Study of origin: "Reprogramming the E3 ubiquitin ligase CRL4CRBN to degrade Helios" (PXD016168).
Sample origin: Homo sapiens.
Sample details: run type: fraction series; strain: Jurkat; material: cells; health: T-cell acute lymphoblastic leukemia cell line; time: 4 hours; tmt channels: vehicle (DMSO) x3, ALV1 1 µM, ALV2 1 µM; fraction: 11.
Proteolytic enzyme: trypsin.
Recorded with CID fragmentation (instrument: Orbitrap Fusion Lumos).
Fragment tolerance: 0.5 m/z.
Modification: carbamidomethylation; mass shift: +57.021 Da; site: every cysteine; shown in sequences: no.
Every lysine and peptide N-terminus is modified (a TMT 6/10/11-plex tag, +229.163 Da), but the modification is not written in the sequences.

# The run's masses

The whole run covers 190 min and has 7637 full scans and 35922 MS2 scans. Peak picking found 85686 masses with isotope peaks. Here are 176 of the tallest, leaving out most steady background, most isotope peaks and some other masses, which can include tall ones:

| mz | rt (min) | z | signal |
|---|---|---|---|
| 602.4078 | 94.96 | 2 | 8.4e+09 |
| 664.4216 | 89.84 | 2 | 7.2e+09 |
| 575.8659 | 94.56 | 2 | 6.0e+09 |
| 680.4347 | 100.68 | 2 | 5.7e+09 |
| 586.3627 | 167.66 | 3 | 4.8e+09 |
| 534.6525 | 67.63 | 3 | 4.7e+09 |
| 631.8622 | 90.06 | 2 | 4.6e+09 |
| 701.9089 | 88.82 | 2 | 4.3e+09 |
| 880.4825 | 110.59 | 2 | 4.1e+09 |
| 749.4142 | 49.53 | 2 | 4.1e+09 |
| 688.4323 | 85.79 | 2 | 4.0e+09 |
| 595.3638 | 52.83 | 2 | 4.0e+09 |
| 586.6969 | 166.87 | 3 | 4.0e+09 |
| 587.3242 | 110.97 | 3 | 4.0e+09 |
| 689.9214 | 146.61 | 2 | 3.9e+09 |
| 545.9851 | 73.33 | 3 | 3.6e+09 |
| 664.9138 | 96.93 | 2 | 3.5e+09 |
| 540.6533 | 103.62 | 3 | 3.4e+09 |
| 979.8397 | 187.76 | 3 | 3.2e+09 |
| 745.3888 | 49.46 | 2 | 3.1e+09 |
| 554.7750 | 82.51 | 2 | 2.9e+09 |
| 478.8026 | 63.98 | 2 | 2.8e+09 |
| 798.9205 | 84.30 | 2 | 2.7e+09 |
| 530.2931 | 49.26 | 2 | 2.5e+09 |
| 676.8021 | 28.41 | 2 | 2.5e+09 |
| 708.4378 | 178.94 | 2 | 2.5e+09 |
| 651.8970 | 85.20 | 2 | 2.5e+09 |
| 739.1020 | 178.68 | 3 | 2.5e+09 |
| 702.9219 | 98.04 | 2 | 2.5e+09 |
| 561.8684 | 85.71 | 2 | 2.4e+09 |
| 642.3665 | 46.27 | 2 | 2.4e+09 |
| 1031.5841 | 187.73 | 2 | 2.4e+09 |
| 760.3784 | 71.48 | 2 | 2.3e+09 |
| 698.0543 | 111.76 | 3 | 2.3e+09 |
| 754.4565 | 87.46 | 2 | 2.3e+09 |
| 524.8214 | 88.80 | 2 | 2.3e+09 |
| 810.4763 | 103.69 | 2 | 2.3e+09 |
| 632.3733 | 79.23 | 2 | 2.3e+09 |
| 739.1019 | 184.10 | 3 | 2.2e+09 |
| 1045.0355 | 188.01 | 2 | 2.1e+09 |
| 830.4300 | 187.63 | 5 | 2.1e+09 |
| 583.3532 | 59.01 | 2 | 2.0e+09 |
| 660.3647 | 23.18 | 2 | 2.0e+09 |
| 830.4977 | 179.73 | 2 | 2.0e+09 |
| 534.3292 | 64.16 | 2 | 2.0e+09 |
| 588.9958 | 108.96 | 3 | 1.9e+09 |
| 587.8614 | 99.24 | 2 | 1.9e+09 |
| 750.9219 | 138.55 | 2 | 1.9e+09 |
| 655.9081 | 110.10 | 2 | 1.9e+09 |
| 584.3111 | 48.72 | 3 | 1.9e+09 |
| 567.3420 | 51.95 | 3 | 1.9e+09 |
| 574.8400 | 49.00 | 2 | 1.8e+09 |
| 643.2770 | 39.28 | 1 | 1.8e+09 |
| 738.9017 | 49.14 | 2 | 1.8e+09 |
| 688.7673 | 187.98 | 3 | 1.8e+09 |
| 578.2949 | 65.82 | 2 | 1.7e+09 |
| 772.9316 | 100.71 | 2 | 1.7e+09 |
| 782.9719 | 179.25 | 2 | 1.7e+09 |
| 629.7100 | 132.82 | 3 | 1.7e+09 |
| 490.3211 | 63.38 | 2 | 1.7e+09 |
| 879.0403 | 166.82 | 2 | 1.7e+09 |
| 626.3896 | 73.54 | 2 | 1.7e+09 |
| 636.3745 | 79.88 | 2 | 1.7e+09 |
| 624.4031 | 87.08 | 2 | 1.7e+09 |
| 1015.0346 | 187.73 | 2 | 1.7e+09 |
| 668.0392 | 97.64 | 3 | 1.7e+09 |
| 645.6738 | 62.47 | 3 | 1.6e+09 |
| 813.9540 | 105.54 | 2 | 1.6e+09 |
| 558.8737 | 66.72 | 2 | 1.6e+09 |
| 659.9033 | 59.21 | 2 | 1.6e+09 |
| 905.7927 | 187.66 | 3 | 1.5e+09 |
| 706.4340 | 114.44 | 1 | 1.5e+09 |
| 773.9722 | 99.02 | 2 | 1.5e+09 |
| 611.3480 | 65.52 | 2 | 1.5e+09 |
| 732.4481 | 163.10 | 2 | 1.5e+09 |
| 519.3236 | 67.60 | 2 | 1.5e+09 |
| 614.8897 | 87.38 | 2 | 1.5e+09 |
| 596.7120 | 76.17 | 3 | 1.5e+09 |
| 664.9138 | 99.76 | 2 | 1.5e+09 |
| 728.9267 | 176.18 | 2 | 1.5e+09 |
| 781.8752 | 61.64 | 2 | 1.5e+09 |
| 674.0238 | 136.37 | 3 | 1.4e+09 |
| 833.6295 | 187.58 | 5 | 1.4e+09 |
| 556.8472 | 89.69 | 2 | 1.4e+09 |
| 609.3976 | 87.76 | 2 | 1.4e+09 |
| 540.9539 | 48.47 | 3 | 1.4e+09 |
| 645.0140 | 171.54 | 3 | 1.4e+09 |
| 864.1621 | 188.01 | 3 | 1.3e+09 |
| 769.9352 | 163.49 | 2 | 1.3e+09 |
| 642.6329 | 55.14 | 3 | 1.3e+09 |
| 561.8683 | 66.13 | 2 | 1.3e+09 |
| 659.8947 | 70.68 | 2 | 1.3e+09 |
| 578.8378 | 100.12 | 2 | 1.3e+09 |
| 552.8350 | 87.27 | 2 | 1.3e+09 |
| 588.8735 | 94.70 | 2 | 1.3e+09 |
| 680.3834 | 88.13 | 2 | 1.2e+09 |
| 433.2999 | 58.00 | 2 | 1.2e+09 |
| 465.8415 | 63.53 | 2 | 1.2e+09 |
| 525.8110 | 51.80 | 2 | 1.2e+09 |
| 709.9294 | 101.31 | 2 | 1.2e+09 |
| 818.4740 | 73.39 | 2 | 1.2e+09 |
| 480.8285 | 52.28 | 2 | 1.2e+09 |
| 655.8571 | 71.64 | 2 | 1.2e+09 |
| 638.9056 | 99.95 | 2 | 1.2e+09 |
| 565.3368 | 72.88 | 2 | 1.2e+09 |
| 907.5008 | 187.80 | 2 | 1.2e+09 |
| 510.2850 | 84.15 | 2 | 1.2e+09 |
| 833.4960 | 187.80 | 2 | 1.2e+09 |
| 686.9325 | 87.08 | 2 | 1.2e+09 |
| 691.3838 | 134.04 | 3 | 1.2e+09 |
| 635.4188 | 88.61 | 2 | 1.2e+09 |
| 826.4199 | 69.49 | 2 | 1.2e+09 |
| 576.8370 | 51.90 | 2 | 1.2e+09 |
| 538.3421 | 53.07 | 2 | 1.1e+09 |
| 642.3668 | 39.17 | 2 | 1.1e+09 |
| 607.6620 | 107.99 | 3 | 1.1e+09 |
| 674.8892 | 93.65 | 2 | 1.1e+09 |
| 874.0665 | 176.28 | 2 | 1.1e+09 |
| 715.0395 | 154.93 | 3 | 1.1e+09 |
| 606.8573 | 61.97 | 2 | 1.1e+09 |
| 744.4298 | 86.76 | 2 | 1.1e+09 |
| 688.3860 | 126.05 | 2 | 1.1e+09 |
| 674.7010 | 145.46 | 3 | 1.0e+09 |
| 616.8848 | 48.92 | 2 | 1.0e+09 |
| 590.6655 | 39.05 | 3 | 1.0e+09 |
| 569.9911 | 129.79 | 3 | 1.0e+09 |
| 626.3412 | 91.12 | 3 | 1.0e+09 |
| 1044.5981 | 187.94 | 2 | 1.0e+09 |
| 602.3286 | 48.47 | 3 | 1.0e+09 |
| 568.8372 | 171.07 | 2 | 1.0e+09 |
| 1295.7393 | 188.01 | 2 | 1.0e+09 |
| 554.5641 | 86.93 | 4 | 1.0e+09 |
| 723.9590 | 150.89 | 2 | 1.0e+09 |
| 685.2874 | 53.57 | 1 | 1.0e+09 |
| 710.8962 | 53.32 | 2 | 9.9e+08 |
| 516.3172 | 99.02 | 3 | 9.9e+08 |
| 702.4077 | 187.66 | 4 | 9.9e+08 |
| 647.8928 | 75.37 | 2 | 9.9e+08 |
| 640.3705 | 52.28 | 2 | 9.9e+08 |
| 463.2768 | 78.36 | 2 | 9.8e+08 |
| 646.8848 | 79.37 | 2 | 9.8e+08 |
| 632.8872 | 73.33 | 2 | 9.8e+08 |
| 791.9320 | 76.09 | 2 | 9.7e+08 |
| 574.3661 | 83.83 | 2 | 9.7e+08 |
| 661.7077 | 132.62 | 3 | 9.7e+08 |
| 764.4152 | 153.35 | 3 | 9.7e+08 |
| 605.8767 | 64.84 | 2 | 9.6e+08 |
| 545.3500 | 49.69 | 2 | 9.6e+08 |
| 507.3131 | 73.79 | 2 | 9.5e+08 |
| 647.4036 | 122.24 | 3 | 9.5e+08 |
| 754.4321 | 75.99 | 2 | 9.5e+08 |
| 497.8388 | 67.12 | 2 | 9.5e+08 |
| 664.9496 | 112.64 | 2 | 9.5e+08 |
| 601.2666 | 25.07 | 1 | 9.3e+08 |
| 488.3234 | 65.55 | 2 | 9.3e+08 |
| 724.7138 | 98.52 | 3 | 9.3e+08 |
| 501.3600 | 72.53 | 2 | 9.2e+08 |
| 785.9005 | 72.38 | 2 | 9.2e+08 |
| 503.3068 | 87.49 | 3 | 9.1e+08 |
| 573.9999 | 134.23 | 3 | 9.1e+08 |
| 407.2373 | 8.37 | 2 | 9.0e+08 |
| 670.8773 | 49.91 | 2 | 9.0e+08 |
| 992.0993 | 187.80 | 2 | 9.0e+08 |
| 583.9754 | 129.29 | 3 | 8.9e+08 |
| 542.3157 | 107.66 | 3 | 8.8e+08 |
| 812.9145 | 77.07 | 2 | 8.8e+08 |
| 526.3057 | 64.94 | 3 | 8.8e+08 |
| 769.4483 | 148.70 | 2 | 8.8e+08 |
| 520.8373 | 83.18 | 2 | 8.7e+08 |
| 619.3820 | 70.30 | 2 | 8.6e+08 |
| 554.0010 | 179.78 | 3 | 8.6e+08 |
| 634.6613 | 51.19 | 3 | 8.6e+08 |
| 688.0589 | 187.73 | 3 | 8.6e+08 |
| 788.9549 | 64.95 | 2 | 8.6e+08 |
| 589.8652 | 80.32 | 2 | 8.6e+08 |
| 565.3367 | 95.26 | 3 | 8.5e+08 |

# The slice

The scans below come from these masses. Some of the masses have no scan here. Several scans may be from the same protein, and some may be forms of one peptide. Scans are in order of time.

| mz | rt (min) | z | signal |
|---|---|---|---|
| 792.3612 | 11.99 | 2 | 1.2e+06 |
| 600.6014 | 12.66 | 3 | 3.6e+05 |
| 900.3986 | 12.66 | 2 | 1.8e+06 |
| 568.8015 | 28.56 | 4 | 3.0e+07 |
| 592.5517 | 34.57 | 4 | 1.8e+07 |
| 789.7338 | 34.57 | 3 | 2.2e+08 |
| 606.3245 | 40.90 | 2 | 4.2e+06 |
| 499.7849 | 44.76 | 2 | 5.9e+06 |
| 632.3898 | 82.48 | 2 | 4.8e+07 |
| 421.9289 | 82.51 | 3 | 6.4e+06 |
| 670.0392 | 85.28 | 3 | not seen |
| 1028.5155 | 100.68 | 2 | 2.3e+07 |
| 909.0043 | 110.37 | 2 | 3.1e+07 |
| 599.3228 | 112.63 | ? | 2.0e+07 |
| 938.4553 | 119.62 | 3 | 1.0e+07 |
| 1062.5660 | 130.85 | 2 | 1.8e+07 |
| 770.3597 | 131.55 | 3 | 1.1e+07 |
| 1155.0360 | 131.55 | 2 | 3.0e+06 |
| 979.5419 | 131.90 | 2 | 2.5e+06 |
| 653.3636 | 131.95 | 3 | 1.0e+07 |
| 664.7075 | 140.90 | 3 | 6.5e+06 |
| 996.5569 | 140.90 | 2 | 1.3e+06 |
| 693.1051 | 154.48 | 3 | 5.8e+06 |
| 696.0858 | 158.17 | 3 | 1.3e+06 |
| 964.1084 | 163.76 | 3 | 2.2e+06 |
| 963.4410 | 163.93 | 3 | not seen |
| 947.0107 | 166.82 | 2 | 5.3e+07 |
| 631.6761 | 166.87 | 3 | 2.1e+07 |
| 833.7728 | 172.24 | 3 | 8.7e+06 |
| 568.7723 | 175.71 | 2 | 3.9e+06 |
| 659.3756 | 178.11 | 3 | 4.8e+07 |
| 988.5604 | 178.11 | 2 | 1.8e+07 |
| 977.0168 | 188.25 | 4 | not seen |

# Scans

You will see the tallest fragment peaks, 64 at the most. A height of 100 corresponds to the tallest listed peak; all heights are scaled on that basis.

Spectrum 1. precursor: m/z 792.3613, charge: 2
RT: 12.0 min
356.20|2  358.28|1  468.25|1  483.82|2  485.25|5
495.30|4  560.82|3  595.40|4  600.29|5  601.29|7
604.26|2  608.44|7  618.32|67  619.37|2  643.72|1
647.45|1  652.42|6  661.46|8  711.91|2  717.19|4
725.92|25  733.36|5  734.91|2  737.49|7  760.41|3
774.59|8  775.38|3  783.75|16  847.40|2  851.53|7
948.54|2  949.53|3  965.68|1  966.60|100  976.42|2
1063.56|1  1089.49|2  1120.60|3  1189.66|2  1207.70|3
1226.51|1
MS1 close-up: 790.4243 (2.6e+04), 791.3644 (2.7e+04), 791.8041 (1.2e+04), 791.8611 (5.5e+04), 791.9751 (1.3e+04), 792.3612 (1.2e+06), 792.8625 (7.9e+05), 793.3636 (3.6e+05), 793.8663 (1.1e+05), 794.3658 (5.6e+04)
Candidates, best first: {"QHLENDPGSNED": 0.99}
Annotation:
mz,ion
618.32,y6
733.36,y7
847.40,y8
976.42,y9
358.28,b1
495.30,b2
608.44,b3
737.49,b4
851.53,b5
966.60,b6
483.82,b6²⁺
1063.56,b7
1120.60,b8
560.82,b8²⁺
1207.70,b9
661.46,b10²⁺
725.92,b11²⁺
600.29,y6-H2O
601.29,y6-NH3
948.54,b6-H2O
949.53,b6-NH3
1189.66,b9-H2O
783.75,precursor-H2O²⁺
619.37,y6 M+1

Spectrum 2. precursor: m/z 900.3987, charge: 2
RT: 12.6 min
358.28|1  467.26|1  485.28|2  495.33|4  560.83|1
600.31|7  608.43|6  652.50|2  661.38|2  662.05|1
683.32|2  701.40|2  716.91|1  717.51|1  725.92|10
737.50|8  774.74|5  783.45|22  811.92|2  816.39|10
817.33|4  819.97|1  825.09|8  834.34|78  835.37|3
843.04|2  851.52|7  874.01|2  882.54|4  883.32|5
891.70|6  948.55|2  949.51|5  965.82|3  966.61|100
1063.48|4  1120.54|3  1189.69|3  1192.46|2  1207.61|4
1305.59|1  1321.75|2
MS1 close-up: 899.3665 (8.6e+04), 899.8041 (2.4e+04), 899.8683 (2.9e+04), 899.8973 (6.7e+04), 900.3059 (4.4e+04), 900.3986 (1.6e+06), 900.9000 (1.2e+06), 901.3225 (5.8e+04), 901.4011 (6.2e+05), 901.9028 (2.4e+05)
Relative to scan 1, the neutral mass is about 216.07 Da heavier. The peaks in common include scan 1's b3, b4, b5, b6, b8, b9, b10²⁺ and b11²⁺. Moved by the same mass: scan 1's y6 to 834.34 (y8 here), y8 to 1063.48 (y10 here).
Candidates, best first: {"QHLENDPGSNEDTD": 0.99}
Annotation:
mz,ion
834.34,y8
1063.48,y10
358.28,b1
495.33,b2
608.43,b3
737.50,b4
851.52,b5
966.61,b6
1120.54,b8
1207.61,b9
1321.75,b10
661.38,b10²⁺
725.92,b11²⁺
783.45,b12²⁺
816.39,y8-H2O
948.55,b6-H2O
949.51,b6-NH3
1189.69,b9-H2O
835.37,y8 M+1

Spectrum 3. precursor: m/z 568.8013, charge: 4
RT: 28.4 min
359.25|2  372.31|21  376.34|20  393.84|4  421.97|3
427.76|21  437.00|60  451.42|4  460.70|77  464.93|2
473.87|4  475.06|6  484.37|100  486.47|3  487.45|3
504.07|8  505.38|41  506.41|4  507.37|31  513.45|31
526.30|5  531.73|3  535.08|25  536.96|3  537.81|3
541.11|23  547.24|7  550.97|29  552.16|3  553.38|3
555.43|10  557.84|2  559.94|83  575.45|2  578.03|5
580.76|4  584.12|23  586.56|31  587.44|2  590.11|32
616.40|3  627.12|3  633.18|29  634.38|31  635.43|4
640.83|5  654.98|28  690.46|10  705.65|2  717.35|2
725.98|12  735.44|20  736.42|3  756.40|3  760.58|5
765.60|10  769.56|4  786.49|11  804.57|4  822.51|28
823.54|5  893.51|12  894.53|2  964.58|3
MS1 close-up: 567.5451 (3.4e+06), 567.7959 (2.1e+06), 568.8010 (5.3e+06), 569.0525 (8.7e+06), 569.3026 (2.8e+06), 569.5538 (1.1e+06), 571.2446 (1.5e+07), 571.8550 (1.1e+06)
Candidates, best first: {"RELDVEEAHAASTEEK": 0.99}
Annotation:
mz,ion
376.34,y1
505.38,y2
634.38,y3
735.44,y4
822.51,y5
893.51,y6
964.58,y7
765.60,y12²⁺
372.31,b4²⁺
550.97,b7²⁺
586.56,b8²⁺
654.98,b9²⁺
437.00,b9³⁺
690.46,b10²⁺
460.70,b10³⁺
725.98,b11²⁺
484.37,b11³⁺
769.56,b12²⁺
513.45,b12³⁺
590.11,b14³⁺
633.18,b15³⁺
616.40,y3-H2O
506.41,y2 M+1
635.43,y3 M+1
736.42,y4 M+1
823.54,y5 M+1
894.53,y6 M+1

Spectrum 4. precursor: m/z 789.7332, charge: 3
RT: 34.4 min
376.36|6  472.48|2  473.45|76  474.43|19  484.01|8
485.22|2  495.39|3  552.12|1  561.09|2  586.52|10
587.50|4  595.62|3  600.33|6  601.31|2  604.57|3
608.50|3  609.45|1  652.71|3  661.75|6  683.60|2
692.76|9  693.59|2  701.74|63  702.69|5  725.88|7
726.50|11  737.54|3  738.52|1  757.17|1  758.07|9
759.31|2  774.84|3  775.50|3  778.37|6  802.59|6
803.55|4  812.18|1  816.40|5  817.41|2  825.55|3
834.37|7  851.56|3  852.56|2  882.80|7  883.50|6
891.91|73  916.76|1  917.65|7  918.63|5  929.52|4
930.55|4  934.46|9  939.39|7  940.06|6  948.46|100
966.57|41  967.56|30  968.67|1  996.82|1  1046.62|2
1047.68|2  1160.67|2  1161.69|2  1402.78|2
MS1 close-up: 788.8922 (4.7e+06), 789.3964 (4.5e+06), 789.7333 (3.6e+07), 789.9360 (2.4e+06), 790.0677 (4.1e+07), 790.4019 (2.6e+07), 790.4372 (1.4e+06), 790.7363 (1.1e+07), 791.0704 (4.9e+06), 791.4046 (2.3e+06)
Against scan 2, the neutral mass is about 567.39 Da heavier. Recurring here: that scan's b2, b3, b4, b5, b6 and b11²⁺.
Candidates, best first: {"QHLENDPGSNEDTDIPK": 0.99}
Annotation:
mz,ion
376.36,y1
473.45,y2
586.52,y3
802.59,y5
917.65,y6
1160.67,y8
701.74,y11²⁺
495.39,b2
608.50,b3
737.54,b4
851.56,b5
966.57,b6
484.01,b6²⁺
561.09,b8²⁺
604.57,b9²⁺
725.88,b11²⁺
692.76,y11-H2O²⁺ or y11-NH3²⁺
474.43,y2 M+1
587.50,y3 M+1
609.45,b3 M+1
738.52,b4 M+1
852.56,b5 M+1
918.63,y6 M+1
967.56,b6 M+1
1161.69,y8 M+1

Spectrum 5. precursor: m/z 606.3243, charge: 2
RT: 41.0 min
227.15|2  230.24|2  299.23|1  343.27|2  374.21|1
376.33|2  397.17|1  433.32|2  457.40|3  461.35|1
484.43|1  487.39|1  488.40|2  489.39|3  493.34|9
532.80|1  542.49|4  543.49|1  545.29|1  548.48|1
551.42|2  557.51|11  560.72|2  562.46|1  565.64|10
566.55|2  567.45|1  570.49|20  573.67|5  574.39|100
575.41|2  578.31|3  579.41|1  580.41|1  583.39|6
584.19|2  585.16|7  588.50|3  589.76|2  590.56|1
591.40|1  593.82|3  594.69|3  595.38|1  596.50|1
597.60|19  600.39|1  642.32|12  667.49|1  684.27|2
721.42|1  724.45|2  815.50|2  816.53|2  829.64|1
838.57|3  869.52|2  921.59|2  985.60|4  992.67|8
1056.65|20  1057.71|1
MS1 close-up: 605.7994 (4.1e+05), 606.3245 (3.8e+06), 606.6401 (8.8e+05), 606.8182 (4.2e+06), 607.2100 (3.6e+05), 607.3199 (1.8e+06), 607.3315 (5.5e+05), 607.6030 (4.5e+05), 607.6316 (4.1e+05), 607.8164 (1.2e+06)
Candidates, best first: {"INIPGNM(+15.99)AH": 0.99}
Annotation:
mz,ion
488.40,y4
642.32,y6
457.40,b2
570.49,b3
724.45,b5
838.57,b6
985.60,b7
1056.65,b8
542.49,a3
597.60,precursor-H2O²⁺
1057.71,b8 M+1

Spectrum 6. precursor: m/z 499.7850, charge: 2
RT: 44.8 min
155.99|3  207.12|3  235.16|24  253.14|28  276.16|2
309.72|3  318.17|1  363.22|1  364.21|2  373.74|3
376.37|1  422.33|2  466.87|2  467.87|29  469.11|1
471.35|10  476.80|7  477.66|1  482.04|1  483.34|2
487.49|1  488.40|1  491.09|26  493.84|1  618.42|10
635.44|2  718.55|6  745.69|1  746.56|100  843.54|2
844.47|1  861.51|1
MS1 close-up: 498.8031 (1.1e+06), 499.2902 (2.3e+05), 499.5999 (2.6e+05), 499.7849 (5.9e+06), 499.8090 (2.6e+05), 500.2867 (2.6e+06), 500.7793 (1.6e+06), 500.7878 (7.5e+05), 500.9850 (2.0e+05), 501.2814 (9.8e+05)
Candidates, best first: {"AGIFQPH": 0.98}
Annotation:
mz,ion
155.99,y1
253.14,y2
471.35,b3
618.42,b4
746.56,b5
843.54,b6
235.16,y2-H2O
718.55,a5
491.09,precursor-H2O²⁺

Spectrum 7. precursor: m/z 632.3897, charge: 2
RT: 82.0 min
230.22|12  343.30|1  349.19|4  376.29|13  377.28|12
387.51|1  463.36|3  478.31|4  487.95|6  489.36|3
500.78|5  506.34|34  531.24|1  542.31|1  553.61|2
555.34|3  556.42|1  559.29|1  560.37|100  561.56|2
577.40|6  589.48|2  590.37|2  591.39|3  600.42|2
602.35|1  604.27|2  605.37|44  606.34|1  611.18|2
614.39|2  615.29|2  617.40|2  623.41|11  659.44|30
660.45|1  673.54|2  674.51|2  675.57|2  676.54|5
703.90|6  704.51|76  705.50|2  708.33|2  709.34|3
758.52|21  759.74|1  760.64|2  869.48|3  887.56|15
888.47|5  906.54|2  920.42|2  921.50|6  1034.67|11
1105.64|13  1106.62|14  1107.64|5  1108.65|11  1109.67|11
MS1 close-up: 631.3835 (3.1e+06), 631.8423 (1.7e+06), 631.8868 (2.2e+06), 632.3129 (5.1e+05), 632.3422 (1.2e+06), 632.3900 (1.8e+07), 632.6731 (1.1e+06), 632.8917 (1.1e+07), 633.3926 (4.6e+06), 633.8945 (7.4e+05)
Candidates, best first: {"FEVVPSK": 0.99}
Annotation:
mz,ion
376.29,y1
463.36,y2
560.37,y3
659.44,y4
758.52,y5
887.56,y6
377.28,b1
506.34,b2
605.37,b3
704.51,b4
888.47,b6
869.48,y6-H2O
349.19,a1
478.31,a2
577.40,a3
676.54,a4
623.41,precursor-H2O²⁺
561.56,y3 M+1
606.34,b3 M+1
660.45,y4 M+1
705.50,b4 M+1

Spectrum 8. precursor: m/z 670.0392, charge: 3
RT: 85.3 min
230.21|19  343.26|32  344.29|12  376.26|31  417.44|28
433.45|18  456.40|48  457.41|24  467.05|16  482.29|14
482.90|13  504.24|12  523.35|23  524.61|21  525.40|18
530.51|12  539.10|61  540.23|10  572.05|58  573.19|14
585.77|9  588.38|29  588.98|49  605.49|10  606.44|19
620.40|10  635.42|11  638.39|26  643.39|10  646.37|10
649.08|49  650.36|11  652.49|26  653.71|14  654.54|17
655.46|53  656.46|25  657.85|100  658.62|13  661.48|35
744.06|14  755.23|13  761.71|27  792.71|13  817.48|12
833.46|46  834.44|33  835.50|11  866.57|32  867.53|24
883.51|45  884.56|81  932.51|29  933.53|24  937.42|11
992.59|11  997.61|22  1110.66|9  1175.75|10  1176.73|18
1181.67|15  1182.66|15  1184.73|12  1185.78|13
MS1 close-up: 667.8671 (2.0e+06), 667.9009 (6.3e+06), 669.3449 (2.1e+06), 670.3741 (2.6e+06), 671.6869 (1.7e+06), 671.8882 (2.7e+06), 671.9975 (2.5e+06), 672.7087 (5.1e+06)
Candidates, best first: {"TPVQPNPIVYM(+15.99)M(+15.99)K": 0.99}
Annotation:
mz,ion
376.26,y1
523.35,y2
833.46,y4
417.44,y4²⁺
932.51,y5
572.05,y7²⁺
655.46,b4
866.57,b6
482.29,b7²⁺
539.10,b8²⁺
1175.75,b9
588.38,b9²⁺
638.39,b4-NH3
656.46,b4 M+1

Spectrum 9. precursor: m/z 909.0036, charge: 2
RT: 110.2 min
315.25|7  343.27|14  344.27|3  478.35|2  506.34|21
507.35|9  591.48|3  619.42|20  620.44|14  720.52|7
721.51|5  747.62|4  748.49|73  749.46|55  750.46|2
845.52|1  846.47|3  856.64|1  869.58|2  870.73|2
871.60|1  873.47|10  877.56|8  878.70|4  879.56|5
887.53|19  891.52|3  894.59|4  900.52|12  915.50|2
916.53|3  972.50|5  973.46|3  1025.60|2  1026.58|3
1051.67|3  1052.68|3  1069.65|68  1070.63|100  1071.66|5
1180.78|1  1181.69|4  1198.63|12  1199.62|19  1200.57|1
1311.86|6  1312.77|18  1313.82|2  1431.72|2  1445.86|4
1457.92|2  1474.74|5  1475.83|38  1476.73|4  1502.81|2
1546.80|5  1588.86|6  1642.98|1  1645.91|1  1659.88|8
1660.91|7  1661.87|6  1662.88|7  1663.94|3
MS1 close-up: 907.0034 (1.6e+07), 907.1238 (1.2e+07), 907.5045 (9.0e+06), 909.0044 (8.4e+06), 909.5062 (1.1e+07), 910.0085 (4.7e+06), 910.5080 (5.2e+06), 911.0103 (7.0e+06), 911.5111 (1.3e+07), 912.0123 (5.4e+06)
Candidates, best first: {"IYLEPGPASSSLTPR": 0.99}
Annotation:
mz,ion
915.50,y9
972.50,y10
1069.65,y11
1198.63,y12
1311.86,y13
1474.74,y14
343.27,b1
506.34,b2
619.42,b3
748.49,b4
845.52,b5
1070.63,b8
1642.98,b14
1051.67,y11-H2O
1181.69,y12-NH3
315.25,a1
478.35,a2
591.48,a3
720.52,a4
507.35,b2 M+1
973.46,y10 M+1
1071.66,b8 M+1

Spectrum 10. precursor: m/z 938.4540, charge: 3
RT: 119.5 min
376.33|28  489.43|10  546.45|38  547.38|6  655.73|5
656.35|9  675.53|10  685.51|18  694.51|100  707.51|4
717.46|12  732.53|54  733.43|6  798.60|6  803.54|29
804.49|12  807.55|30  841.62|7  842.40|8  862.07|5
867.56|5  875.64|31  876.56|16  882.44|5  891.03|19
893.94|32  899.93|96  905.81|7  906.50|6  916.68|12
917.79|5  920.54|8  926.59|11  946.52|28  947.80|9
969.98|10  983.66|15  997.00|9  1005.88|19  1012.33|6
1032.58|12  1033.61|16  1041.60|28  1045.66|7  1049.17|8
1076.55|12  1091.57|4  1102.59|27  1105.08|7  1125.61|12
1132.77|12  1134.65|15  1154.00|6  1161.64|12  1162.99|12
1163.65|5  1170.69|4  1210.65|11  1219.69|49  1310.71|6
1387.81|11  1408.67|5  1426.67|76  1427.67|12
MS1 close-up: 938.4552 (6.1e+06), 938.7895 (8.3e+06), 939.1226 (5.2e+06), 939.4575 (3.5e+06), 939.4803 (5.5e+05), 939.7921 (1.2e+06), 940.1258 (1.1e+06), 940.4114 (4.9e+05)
Candidates, best first: {"SDDGLSAASS(+79.97)PEPGTSELAGEGLK": 0.95}
Annotation:
mz,ion
376.33,y1
489.43,y2
546.45,y3
675.53,y4
732.53,y5
803.54,y6
916.68,y7
1045.66,y8
1132.77,y9
1387.81,y12
694.51,y12²⁺
807.55,y14²⁺
891.03,y15²⁺
969.98,y17²⁺
1049.17,y19²⁺
547.38,b3
717.46,b5
875.64,b7
946.52,b8
1033.61,b9
1426.67,b12
841.62,b15²⁺
1041.60,b19²⁺
1162.99,b22²⁺
1219.69,b23²⁺
685.51,y12-H2O²⁺
798.60,y14-H2O²⁺
1102.59,b10-H3PO4
1408.67,b12-H2O
1032.58,b19-H2O²⁺
1154.00,b22-H2O²⁺
1170.69,b23-H3PO4²⁺
1210.65,b23-H2O²⁺
1005.88,y18²⁺ or b18²⁺
733.43,y5 M+1
876.56,b7 M+1
917.79,y7 M+1
1427.67,b12 M+1

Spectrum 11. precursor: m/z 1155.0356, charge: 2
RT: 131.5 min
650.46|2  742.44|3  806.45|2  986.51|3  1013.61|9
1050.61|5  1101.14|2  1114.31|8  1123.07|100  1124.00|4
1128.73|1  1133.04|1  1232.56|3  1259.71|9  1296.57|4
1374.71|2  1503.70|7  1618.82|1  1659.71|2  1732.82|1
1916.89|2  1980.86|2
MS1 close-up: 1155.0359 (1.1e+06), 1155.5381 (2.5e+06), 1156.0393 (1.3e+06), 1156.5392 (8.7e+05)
Candidates, best first: {"VTM(+15.99)NDEDMDTYVFAVGTR": 0.99}
Annotation:
mz,ion
650.46,y6
1013.61,y9
1259.71,y11
1374.71,y12
1503.70,y13
1618.82,y14
1732.82,y15
1980.86,y17
806.45,b5
1050.61,b7
1296.57,b9
1659.71,b12

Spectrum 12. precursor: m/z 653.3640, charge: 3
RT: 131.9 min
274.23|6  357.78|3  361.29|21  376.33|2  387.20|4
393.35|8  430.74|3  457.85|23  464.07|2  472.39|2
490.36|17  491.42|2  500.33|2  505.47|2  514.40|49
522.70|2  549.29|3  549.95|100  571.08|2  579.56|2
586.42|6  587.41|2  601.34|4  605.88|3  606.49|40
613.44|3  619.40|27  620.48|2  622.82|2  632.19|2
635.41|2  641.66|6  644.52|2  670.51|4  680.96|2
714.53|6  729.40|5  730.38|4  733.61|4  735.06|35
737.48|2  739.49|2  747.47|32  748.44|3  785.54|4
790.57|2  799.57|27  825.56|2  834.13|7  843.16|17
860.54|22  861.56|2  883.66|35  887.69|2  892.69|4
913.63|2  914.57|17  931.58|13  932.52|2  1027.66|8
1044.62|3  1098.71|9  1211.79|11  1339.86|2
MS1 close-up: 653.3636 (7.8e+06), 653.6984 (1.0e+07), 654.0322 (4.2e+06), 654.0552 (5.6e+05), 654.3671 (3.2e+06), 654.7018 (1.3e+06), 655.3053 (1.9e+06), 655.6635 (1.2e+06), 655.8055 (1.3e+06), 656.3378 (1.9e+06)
Candidates, best first: {"LSGVQAELALQEESVR": 0.99}
Annotation:
mz,ion
274.23,y2
361.29,y3
490.36,y4
619.40,y5
747.47,y6
860.54,y7
931.58,y8
1044.62,y9
586.42,b4
714.53,b5
785.54,b6
914.57,b7
1027.66,b8
514.40,b8²⁺
1098.71,b9
549.95,b9²⁺
1211.79,b10
606.49,b10²⁺
1339.86,b11
670.51,b11²⁺
735.06,b12²⁺
843.16,b14²⁺
892.69,b15²⁺
472.39,y4-H2O
601.34,y5-H2O
729.40,y6-H2O
505.47,b8-H2O²⁺
834.13,b14-H2O²⁺
883.66,b15-H2O²⁺
799.57,b13²⁺ or y15-H2O²⁺
491.42,y4 M+1
587.41,b4 M+1
620.48,y5 M+1
748.44,y6 M+1
861.56,y7 M+1
932.52,y8 M+1

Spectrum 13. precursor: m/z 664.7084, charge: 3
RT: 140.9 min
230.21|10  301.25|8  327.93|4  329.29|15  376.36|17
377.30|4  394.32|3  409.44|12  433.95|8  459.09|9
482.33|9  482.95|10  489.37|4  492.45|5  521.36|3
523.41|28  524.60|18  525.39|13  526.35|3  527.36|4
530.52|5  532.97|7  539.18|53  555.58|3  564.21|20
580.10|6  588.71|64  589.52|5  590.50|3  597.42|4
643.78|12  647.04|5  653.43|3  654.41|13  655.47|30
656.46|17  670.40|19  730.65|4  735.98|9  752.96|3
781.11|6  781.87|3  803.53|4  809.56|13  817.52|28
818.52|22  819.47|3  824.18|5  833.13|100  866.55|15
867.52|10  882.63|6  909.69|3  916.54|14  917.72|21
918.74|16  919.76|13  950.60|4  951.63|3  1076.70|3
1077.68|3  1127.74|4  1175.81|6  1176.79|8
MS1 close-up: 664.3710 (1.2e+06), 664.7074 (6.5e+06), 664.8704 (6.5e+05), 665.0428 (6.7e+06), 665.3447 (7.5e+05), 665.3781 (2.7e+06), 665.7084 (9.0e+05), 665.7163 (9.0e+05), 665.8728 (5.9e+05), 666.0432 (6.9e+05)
Compared with scan 8, the neutral mass is about 15.99 Da lighter. Shared peaks include that scan's b4, b6, b7²⁺, b8²⁺, b9, b9²⁺, y1 and y2. Moved by the same mass, divided by the ion's charge: that scan's y4 to 817.52, y4²⁺ to 409.44, y5 to 916.54, y7²⁺ to 564.21.
Candidates, best first: {"TPVQPNPIVYMM(+15.99)K": 0.85, "TPVQPNPIVYM(+15.99)MK": 0.15}
Annotation for the leading candidate:
mz,ion
376.36,y1
523.41,y2
654.41,y3
327.93,y3²⁺
817.52,y4
409.44,y4²⁺
916.54,y5
459.09,y5²⁺
564.21,y7²⁺
527.36,b3
655.47,b4
866.55,b6
433.95,b6²⁺
482.33,b7²⁺
1076.70,b8
539.18,b8²⁺
1175.81,b9
588.71,b9²⁺
377.30,y1 M+1
656.46,b4 M+1
867.52,b6 M+1

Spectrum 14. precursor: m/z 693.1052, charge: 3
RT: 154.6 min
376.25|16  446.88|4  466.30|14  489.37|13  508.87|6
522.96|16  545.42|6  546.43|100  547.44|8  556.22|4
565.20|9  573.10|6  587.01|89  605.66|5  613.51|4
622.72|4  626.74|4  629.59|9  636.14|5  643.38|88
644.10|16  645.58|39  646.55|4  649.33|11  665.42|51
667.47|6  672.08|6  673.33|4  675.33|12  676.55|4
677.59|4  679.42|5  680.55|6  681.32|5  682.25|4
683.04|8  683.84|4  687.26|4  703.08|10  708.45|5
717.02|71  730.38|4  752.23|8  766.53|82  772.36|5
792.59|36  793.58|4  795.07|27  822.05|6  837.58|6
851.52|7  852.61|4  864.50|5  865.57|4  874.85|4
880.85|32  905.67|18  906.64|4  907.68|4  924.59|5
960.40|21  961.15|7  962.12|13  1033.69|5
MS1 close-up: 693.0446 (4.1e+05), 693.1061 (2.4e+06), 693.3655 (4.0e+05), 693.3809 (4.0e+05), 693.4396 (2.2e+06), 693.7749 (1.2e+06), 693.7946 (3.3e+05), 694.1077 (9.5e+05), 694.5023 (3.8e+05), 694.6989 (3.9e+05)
Candidates, best first: {"KETNIQLFVGLK": 0.99}
Annotation:
mz,ion
376.25,y1
489.37,y2
546.43,y3
645.58,y4
792.59,y5
905.67,y6
1033.69,y7
466.30,b4²⁺
522.96,b5²⁺
587.01,b6²⁺
643.38,b7²⁺
717.02,b8²⁺
766.53,b9²⁺
795.07,b10²⁺
851.52,b11²⁺
547.44,y3 M+1
646.55,y4 M+1
793.58,y5 M+1
906.64,y6 M+1

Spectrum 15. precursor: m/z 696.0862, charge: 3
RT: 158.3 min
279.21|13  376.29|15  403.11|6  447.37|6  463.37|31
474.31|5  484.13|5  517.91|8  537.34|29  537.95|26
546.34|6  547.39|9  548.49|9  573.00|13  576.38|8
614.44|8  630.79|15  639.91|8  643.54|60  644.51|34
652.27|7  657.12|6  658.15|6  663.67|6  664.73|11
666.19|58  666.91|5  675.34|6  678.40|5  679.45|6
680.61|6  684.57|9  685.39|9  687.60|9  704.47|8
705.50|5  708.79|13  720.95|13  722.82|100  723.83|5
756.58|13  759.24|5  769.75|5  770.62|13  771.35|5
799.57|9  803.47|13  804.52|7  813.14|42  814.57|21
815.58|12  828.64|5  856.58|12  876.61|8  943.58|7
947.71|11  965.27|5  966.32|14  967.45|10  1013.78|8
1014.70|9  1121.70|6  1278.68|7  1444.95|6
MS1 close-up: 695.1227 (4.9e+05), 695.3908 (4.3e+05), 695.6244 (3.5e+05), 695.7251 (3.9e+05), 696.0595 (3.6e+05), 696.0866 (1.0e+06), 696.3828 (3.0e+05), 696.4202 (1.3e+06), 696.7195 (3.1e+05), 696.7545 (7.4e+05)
Candidates, best first: {"KQGWDWALPVAK": 0.99}
Annotation:
mz,ion
376.29,y1
447.37,y2
546.34,y3
643.54,y4
756.58,y5
1013.78,y7
537.34,b5²⁺
630.79,b6²⁺
666.19,b7²⁺
722.82,b8²⁺
657.12,b7-H2O²⁺
687.60,a2
644.51,y4 M+1

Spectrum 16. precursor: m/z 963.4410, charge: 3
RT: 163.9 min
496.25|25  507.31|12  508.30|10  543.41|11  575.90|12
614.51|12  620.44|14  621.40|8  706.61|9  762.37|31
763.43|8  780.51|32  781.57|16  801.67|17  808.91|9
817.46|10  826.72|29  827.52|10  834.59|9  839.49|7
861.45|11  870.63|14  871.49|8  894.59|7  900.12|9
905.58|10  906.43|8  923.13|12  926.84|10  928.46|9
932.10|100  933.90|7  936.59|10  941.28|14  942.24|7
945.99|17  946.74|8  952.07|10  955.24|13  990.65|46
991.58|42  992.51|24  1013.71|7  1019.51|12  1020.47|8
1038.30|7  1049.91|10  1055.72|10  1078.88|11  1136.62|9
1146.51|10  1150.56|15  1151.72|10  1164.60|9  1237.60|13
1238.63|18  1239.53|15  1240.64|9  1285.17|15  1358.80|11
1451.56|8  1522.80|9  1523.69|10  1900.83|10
Candidates, best first: {"LEAAGSFNSDDDAESCPICLNAFR": 0.99}
Annotation:
mz,ion
507.31,y4
620.44,y5
780.51,y6
990.65,y8
1150.56,y9
575.90,y9²⁺
1237.60,y10
834.59,y14²⁺
543.41,b3
614.51,b4
905.58,b7
1019.51,b8
1451.56,b12
1522.80,b13
826.72,b14²⁺
1164.60,y21-H2O²⁺
817.46,b14-H2O²⁺
781.57,y6 M+1
1020.47,b8 M+1
1151.72,y9 M+1
1523.69,b13 M+1

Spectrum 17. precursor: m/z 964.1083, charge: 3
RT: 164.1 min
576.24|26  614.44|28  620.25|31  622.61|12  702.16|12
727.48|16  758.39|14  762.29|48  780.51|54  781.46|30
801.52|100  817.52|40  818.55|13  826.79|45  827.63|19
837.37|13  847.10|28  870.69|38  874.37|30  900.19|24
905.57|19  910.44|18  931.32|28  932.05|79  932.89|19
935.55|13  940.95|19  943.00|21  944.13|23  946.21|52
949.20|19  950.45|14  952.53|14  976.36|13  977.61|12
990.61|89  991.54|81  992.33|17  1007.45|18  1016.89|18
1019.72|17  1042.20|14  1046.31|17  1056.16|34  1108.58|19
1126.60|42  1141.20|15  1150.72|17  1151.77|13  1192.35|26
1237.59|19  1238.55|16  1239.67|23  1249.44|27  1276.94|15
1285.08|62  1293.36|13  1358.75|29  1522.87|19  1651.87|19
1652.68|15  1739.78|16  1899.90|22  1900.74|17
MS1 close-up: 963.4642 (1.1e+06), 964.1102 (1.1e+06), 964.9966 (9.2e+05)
Candidates, best first: {"LEAAGSFNSDDDAESCPICLNAFR via the M+2 peak": 0.75, "LEAAGSFN(+0.98)SDDDAESCPICLNAFR via the M+1 peak": 0.15}
Annotation for the leading candidate:
mz,ion
620.25,y5
780.51,y6
990.61,y8
1150.72,y9
1237.59,y10
935.55,y16²⁺
614.44,b4
758.39,b6
905.57,b7
1019.72,b8
1522.87,b13
1651.87,b14
826.79,b14²⁺
817.52,b14-H2O²⁺
940.95,b16-H2O²⁺
1046.31,b18-H2O²⁺
1239.67,b21-H2O²⁺
762.29,b13²⁺ or y6-H2O
781.46,y6 M+1
1151.77,y9 M+1
1238.55,y10 M+1
1652.68,b14 M+1

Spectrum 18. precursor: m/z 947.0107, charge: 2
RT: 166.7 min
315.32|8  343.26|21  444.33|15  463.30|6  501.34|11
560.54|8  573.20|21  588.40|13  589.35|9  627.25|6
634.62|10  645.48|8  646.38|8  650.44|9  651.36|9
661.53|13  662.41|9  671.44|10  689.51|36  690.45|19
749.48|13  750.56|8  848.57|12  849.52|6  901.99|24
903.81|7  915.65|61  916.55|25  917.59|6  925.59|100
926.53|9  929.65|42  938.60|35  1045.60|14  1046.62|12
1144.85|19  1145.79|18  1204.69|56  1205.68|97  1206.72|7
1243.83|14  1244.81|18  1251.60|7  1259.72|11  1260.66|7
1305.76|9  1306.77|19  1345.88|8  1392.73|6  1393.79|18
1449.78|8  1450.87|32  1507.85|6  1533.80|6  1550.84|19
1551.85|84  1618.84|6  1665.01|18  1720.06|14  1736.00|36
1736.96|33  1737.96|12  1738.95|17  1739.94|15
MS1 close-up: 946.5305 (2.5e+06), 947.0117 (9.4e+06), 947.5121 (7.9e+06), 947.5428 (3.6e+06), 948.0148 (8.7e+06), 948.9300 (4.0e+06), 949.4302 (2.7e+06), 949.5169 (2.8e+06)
Candidates, best first: {"LTGSTPMQVVTCLTR": 0.99}
Annotation:
mz,ion
650.44,y5
749.48,y6
848.57,y7
1204.69,y10
1305.76,y11
1392.73,y12
1449.78,y13
1550.84,y14
343.26,b1
444.33,b2
501.34,b3
588.40,b4
689.51,b5
917.59,b7
1045.60,b8
1243.83,b10
1533.80,y14-NH3
671.44,b5-H2O
315.32,a1
661.53,a5
690.45,b5 M+1
750.56,y6 M+1
849.52,y7 M+1
1046.62,b8 M+1

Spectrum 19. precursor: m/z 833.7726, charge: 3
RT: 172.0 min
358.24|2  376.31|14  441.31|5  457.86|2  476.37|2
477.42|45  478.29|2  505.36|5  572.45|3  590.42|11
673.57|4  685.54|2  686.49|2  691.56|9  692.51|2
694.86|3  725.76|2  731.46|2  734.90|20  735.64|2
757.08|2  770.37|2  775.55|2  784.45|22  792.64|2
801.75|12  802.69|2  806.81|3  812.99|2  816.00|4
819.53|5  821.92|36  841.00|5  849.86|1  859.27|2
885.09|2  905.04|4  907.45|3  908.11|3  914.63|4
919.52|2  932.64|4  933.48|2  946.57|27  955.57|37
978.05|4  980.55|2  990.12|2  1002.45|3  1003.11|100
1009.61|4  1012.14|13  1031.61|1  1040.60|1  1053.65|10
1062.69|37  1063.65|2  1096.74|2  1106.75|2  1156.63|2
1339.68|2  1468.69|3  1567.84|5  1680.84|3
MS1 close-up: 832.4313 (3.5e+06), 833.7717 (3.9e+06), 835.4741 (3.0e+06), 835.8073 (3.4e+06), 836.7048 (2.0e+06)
Candidates, best first: {"QFPEDYSDQEVLQTLTK": 0.99}
Annotation:
mz,ion
376.31,y1
477.42,y2
590.42,y3
691.56,y4
819.53,y5
932.64,y6
885.09,y13²⁺
505.36,b2
731.46,b4
1009.61,b6
1339.68,b9
1468.69,b10
734.90,b10²⁺
1567.84,b11
784.45,b11²⁺
1680.84,b12
841.00,b12²⁺
905.04,b13²⁺
955.57,b14²⁺
1012.14,b15²⁺
1062.69,b16²⁺
673.57,y4-H2O
914.63,y6-H2O
946.57,b14-H2O²⁺
1003.11,b15-H2O²⁺
1053.65,b16-H2O²⁺
478.29,y2 M+1
692.51,y4 M+1
933.48,y6 M+1

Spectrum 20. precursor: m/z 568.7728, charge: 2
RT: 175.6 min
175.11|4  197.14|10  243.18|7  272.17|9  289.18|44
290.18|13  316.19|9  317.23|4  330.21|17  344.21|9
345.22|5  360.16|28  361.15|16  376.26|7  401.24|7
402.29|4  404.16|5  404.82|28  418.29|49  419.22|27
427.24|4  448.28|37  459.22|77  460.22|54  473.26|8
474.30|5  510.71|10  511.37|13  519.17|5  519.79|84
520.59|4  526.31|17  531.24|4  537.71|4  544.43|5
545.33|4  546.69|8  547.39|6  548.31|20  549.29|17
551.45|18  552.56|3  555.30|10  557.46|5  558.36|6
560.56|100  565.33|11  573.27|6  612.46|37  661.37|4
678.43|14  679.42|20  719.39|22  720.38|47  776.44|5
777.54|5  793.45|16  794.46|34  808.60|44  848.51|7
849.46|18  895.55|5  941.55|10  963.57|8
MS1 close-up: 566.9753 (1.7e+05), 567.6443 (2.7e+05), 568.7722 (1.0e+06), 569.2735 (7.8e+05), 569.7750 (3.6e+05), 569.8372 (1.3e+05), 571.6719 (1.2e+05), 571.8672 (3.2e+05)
Candidates, best first: {"MGDWQDR": 0.90}
Annotation:
mz,ion
175.11,y1
290.18,y2
360.16,y5²⁺
776.44,y6
272.17,y2-H2O
418.29,y3 or b2
719.39,y5 or b4

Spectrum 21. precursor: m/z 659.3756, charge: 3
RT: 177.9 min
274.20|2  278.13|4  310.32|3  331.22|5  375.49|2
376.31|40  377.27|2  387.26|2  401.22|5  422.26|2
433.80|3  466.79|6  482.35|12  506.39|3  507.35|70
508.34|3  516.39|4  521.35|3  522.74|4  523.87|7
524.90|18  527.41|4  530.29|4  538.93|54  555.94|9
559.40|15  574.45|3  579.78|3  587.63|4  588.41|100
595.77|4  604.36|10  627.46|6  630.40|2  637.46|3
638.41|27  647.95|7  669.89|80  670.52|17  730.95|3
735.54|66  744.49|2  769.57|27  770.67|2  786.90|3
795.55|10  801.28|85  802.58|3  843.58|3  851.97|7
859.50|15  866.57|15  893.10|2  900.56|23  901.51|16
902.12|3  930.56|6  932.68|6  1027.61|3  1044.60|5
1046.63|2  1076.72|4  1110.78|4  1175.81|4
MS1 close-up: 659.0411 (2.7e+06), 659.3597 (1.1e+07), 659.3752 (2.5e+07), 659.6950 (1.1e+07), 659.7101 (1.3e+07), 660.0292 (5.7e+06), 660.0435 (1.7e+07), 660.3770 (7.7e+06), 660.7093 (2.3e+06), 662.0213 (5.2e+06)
Compared with scan 13, this peptide measures about 16.00 Da lighter. Shared peaks include scan 13's b6, b6²⁺, b7²⁺, b8, b8²⁺, b9, b9²⁺ and y1. Shifted by that mass, divided by the ion's charge: that scan's y2 to 507.35, y3 to 638.41, y4²⁺ to 401.22, y5 to 900.56, y7²⁺ to 555.94.
Candidates, best first: {"TPVQPNPIVYMMK": 0.98}
Annotation:
mz,ion
376.31,y1
507.35,y2
638.41,y3
401.22,y4²⁺
900.56,y5
1110.78,y7
555.94,y7²⁺
331.22,b1
527.41,b3
866.57,b6
433.80,b6²⁺
482.35,b7²⁺
1076.72,b8
538.93,b8²⁺
1175.81,b9
588.41,b9²⁺
669.89,b10²⁺
735.54,b11²⁺
637.46,b4-H2O
627.46,a4
801.28,b12²⁺ or y4
377.27,y1 M+1
508.34,y2 M+1
901.51,y5 M+1

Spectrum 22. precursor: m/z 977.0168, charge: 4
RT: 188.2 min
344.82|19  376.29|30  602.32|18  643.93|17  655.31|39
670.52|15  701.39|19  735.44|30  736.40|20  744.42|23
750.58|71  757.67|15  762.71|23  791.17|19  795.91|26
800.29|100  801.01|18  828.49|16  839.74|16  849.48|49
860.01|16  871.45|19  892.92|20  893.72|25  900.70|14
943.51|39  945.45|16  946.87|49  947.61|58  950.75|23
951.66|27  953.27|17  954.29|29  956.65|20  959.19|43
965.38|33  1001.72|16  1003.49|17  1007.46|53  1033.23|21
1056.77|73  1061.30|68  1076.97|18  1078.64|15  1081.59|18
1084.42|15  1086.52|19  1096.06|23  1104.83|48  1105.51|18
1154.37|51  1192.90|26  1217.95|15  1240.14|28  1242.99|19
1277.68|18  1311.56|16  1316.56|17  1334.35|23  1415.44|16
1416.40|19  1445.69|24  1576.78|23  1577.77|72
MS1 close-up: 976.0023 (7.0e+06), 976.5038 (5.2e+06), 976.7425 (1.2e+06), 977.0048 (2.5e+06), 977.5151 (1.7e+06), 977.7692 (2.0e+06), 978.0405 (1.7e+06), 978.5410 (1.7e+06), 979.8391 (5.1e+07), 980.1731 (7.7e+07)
Candidates, best first: {"QQALSSVQDVDVVVSDLVDPALLGAASMVLDYTTR": 0.90}
Annotation:
mz,ion
655.31,y5
946.87,y18²⁺
1003.49,y19²⁺
1061.30,y20²⁺
1104.83,y21²⁺
1154.37,y22²⁺
670.52,b4
943.51,b7
1007.46,b17²⁺
1056.77,b18²⁺
1311.56,b23²⁺
849.48,b14²⁺ or y7-H2O

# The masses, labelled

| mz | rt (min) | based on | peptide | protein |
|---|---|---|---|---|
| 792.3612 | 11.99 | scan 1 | QHLENDPGSNED | TXNL1 |
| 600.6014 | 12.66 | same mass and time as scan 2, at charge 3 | QHLENDPGSNEDTD | TXNL1 |
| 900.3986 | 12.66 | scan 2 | QHLENDPGSNEDTD | TXNL1 |
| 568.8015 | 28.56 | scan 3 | RELDVEEAHAASTEEK | DCPS |
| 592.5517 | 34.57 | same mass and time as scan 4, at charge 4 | QHLENDPGSNEDTDIPK | TXNL1 |
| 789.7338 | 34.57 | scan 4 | QHLENDPGSNEDTDIPK | TXNL1 |
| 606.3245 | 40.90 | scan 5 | INIPGNM(+15.99)AH | PHRF1 |
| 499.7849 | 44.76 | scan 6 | AGIFQPH | NUP155 |
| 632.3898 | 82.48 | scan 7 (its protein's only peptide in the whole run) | FEVVPSK | ASMTL (rests on one peptide) |
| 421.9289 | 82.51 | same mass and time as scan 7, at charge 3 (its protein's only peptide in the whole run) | FEVVPSK | ASMTL (rests on one peptide) |
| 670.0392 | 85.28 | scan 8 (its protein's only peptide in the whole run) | TPVQPNPIVYM(+15.99)M(+15.99)K | NDUFB10 (rests on one peptide) |
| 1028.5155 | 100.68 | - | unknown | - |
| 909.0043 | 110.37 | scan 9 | IYLEPGPASSSLTPR | BCL11B |
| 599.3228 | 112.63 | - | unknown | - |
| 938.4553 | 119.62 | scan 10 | SDDGLSAASS(+79.97)PEPGTSELAGEGLK | BCL11B |
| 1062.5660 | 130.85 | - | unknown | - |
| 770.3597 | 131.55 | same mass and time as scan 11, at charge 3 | VTM(+15.99)NDEDMDTYVFAVGTR | CCDC47 |
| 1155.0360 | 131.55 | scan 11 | VTM(+15.99)NDEDMDTYVFAVGTR | CCDC47 |
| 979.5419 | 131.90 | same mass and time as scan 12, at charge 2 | LSGVQAELALQEESVR | CROCC |
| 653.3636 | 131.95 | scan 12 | LSGVQAELALQEESVR | CROCC |
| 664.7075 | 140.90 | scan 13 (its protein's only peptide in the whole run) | TPVQPNPIVYMM(+15.99)K (site uncertain) | NDUFB10 (rests on one peptide) |
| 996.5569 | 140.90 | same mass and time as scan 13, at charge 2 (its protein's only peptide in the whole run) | TPVQPNPIVYMM(+15.99)K (site uncertain) | NDUFB10 (rests on one peptide) |
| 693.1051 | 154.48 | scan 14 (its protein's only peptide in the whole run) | KETNIQLFVGLK | EEFSEC (rests on one peptide) |
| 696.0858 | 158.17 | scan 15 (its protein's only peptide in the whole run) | KQGWDWALPVAK | TMEM161A (rests on one peptide) |
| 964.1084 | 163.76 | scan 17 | LEAAGSFNSDDDAESCPICLNAFR via the M+2 peak (uncertain) | PHRF1 |
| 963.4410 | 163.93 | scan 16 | LEAAGSFNSDDDAESCPICLNAFR | PHRF1 |
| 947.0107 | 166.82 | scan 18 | LTGSTPMQVVTCLTR | NISCH |
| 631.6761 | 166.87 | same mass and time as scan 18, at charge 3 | LTGSTPMQVVTCLTR | NISCH |
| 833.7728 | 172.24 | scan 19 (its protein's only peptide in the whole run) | QFPEDYSDQEVLQTLTK | DENND1A (rests on one peptide) |
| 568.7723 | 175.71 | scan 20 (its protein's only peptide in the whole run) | MGDWQDR | TFAP2A (rests on one peptide) |
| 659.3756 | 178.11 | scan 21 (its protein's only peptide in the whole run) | TPVQPNPIVYMMK | NDUFB10 (rests on one peptide) |
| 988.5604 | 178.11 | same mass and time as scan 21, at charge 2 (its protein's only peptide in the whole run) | TPVQPNPIVYMMK | NDUFB10 (rests on one peptide) |
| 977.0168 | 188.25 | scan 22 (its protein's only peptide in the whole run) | QQALSSVQDVDVVVSDLVDPALLGAASMVLDYTTR | GNE (rests on one peptide) |

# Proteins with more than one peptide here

- Scans 1, 2 and 4: 3 peptides of Thioredoxin-like protein 1 (TXNL1, O43396). These scans cover residues 105-121 of its 289 residues.
- Scans 5, 16 and 17: 2 peptides of PHD and RING finger domain-containing protein 1 (PHRF1, Q9P1Y6). These scans cover residues 93-116 and 779-787 of its 1649 residues.
- Scans 9 and 10: 2 peptides of B-cell lymphoma/leukemia 11B (BCL11B, Q9C0K0). These scans cover residues 248-262 and 488-511 of its 894 residues.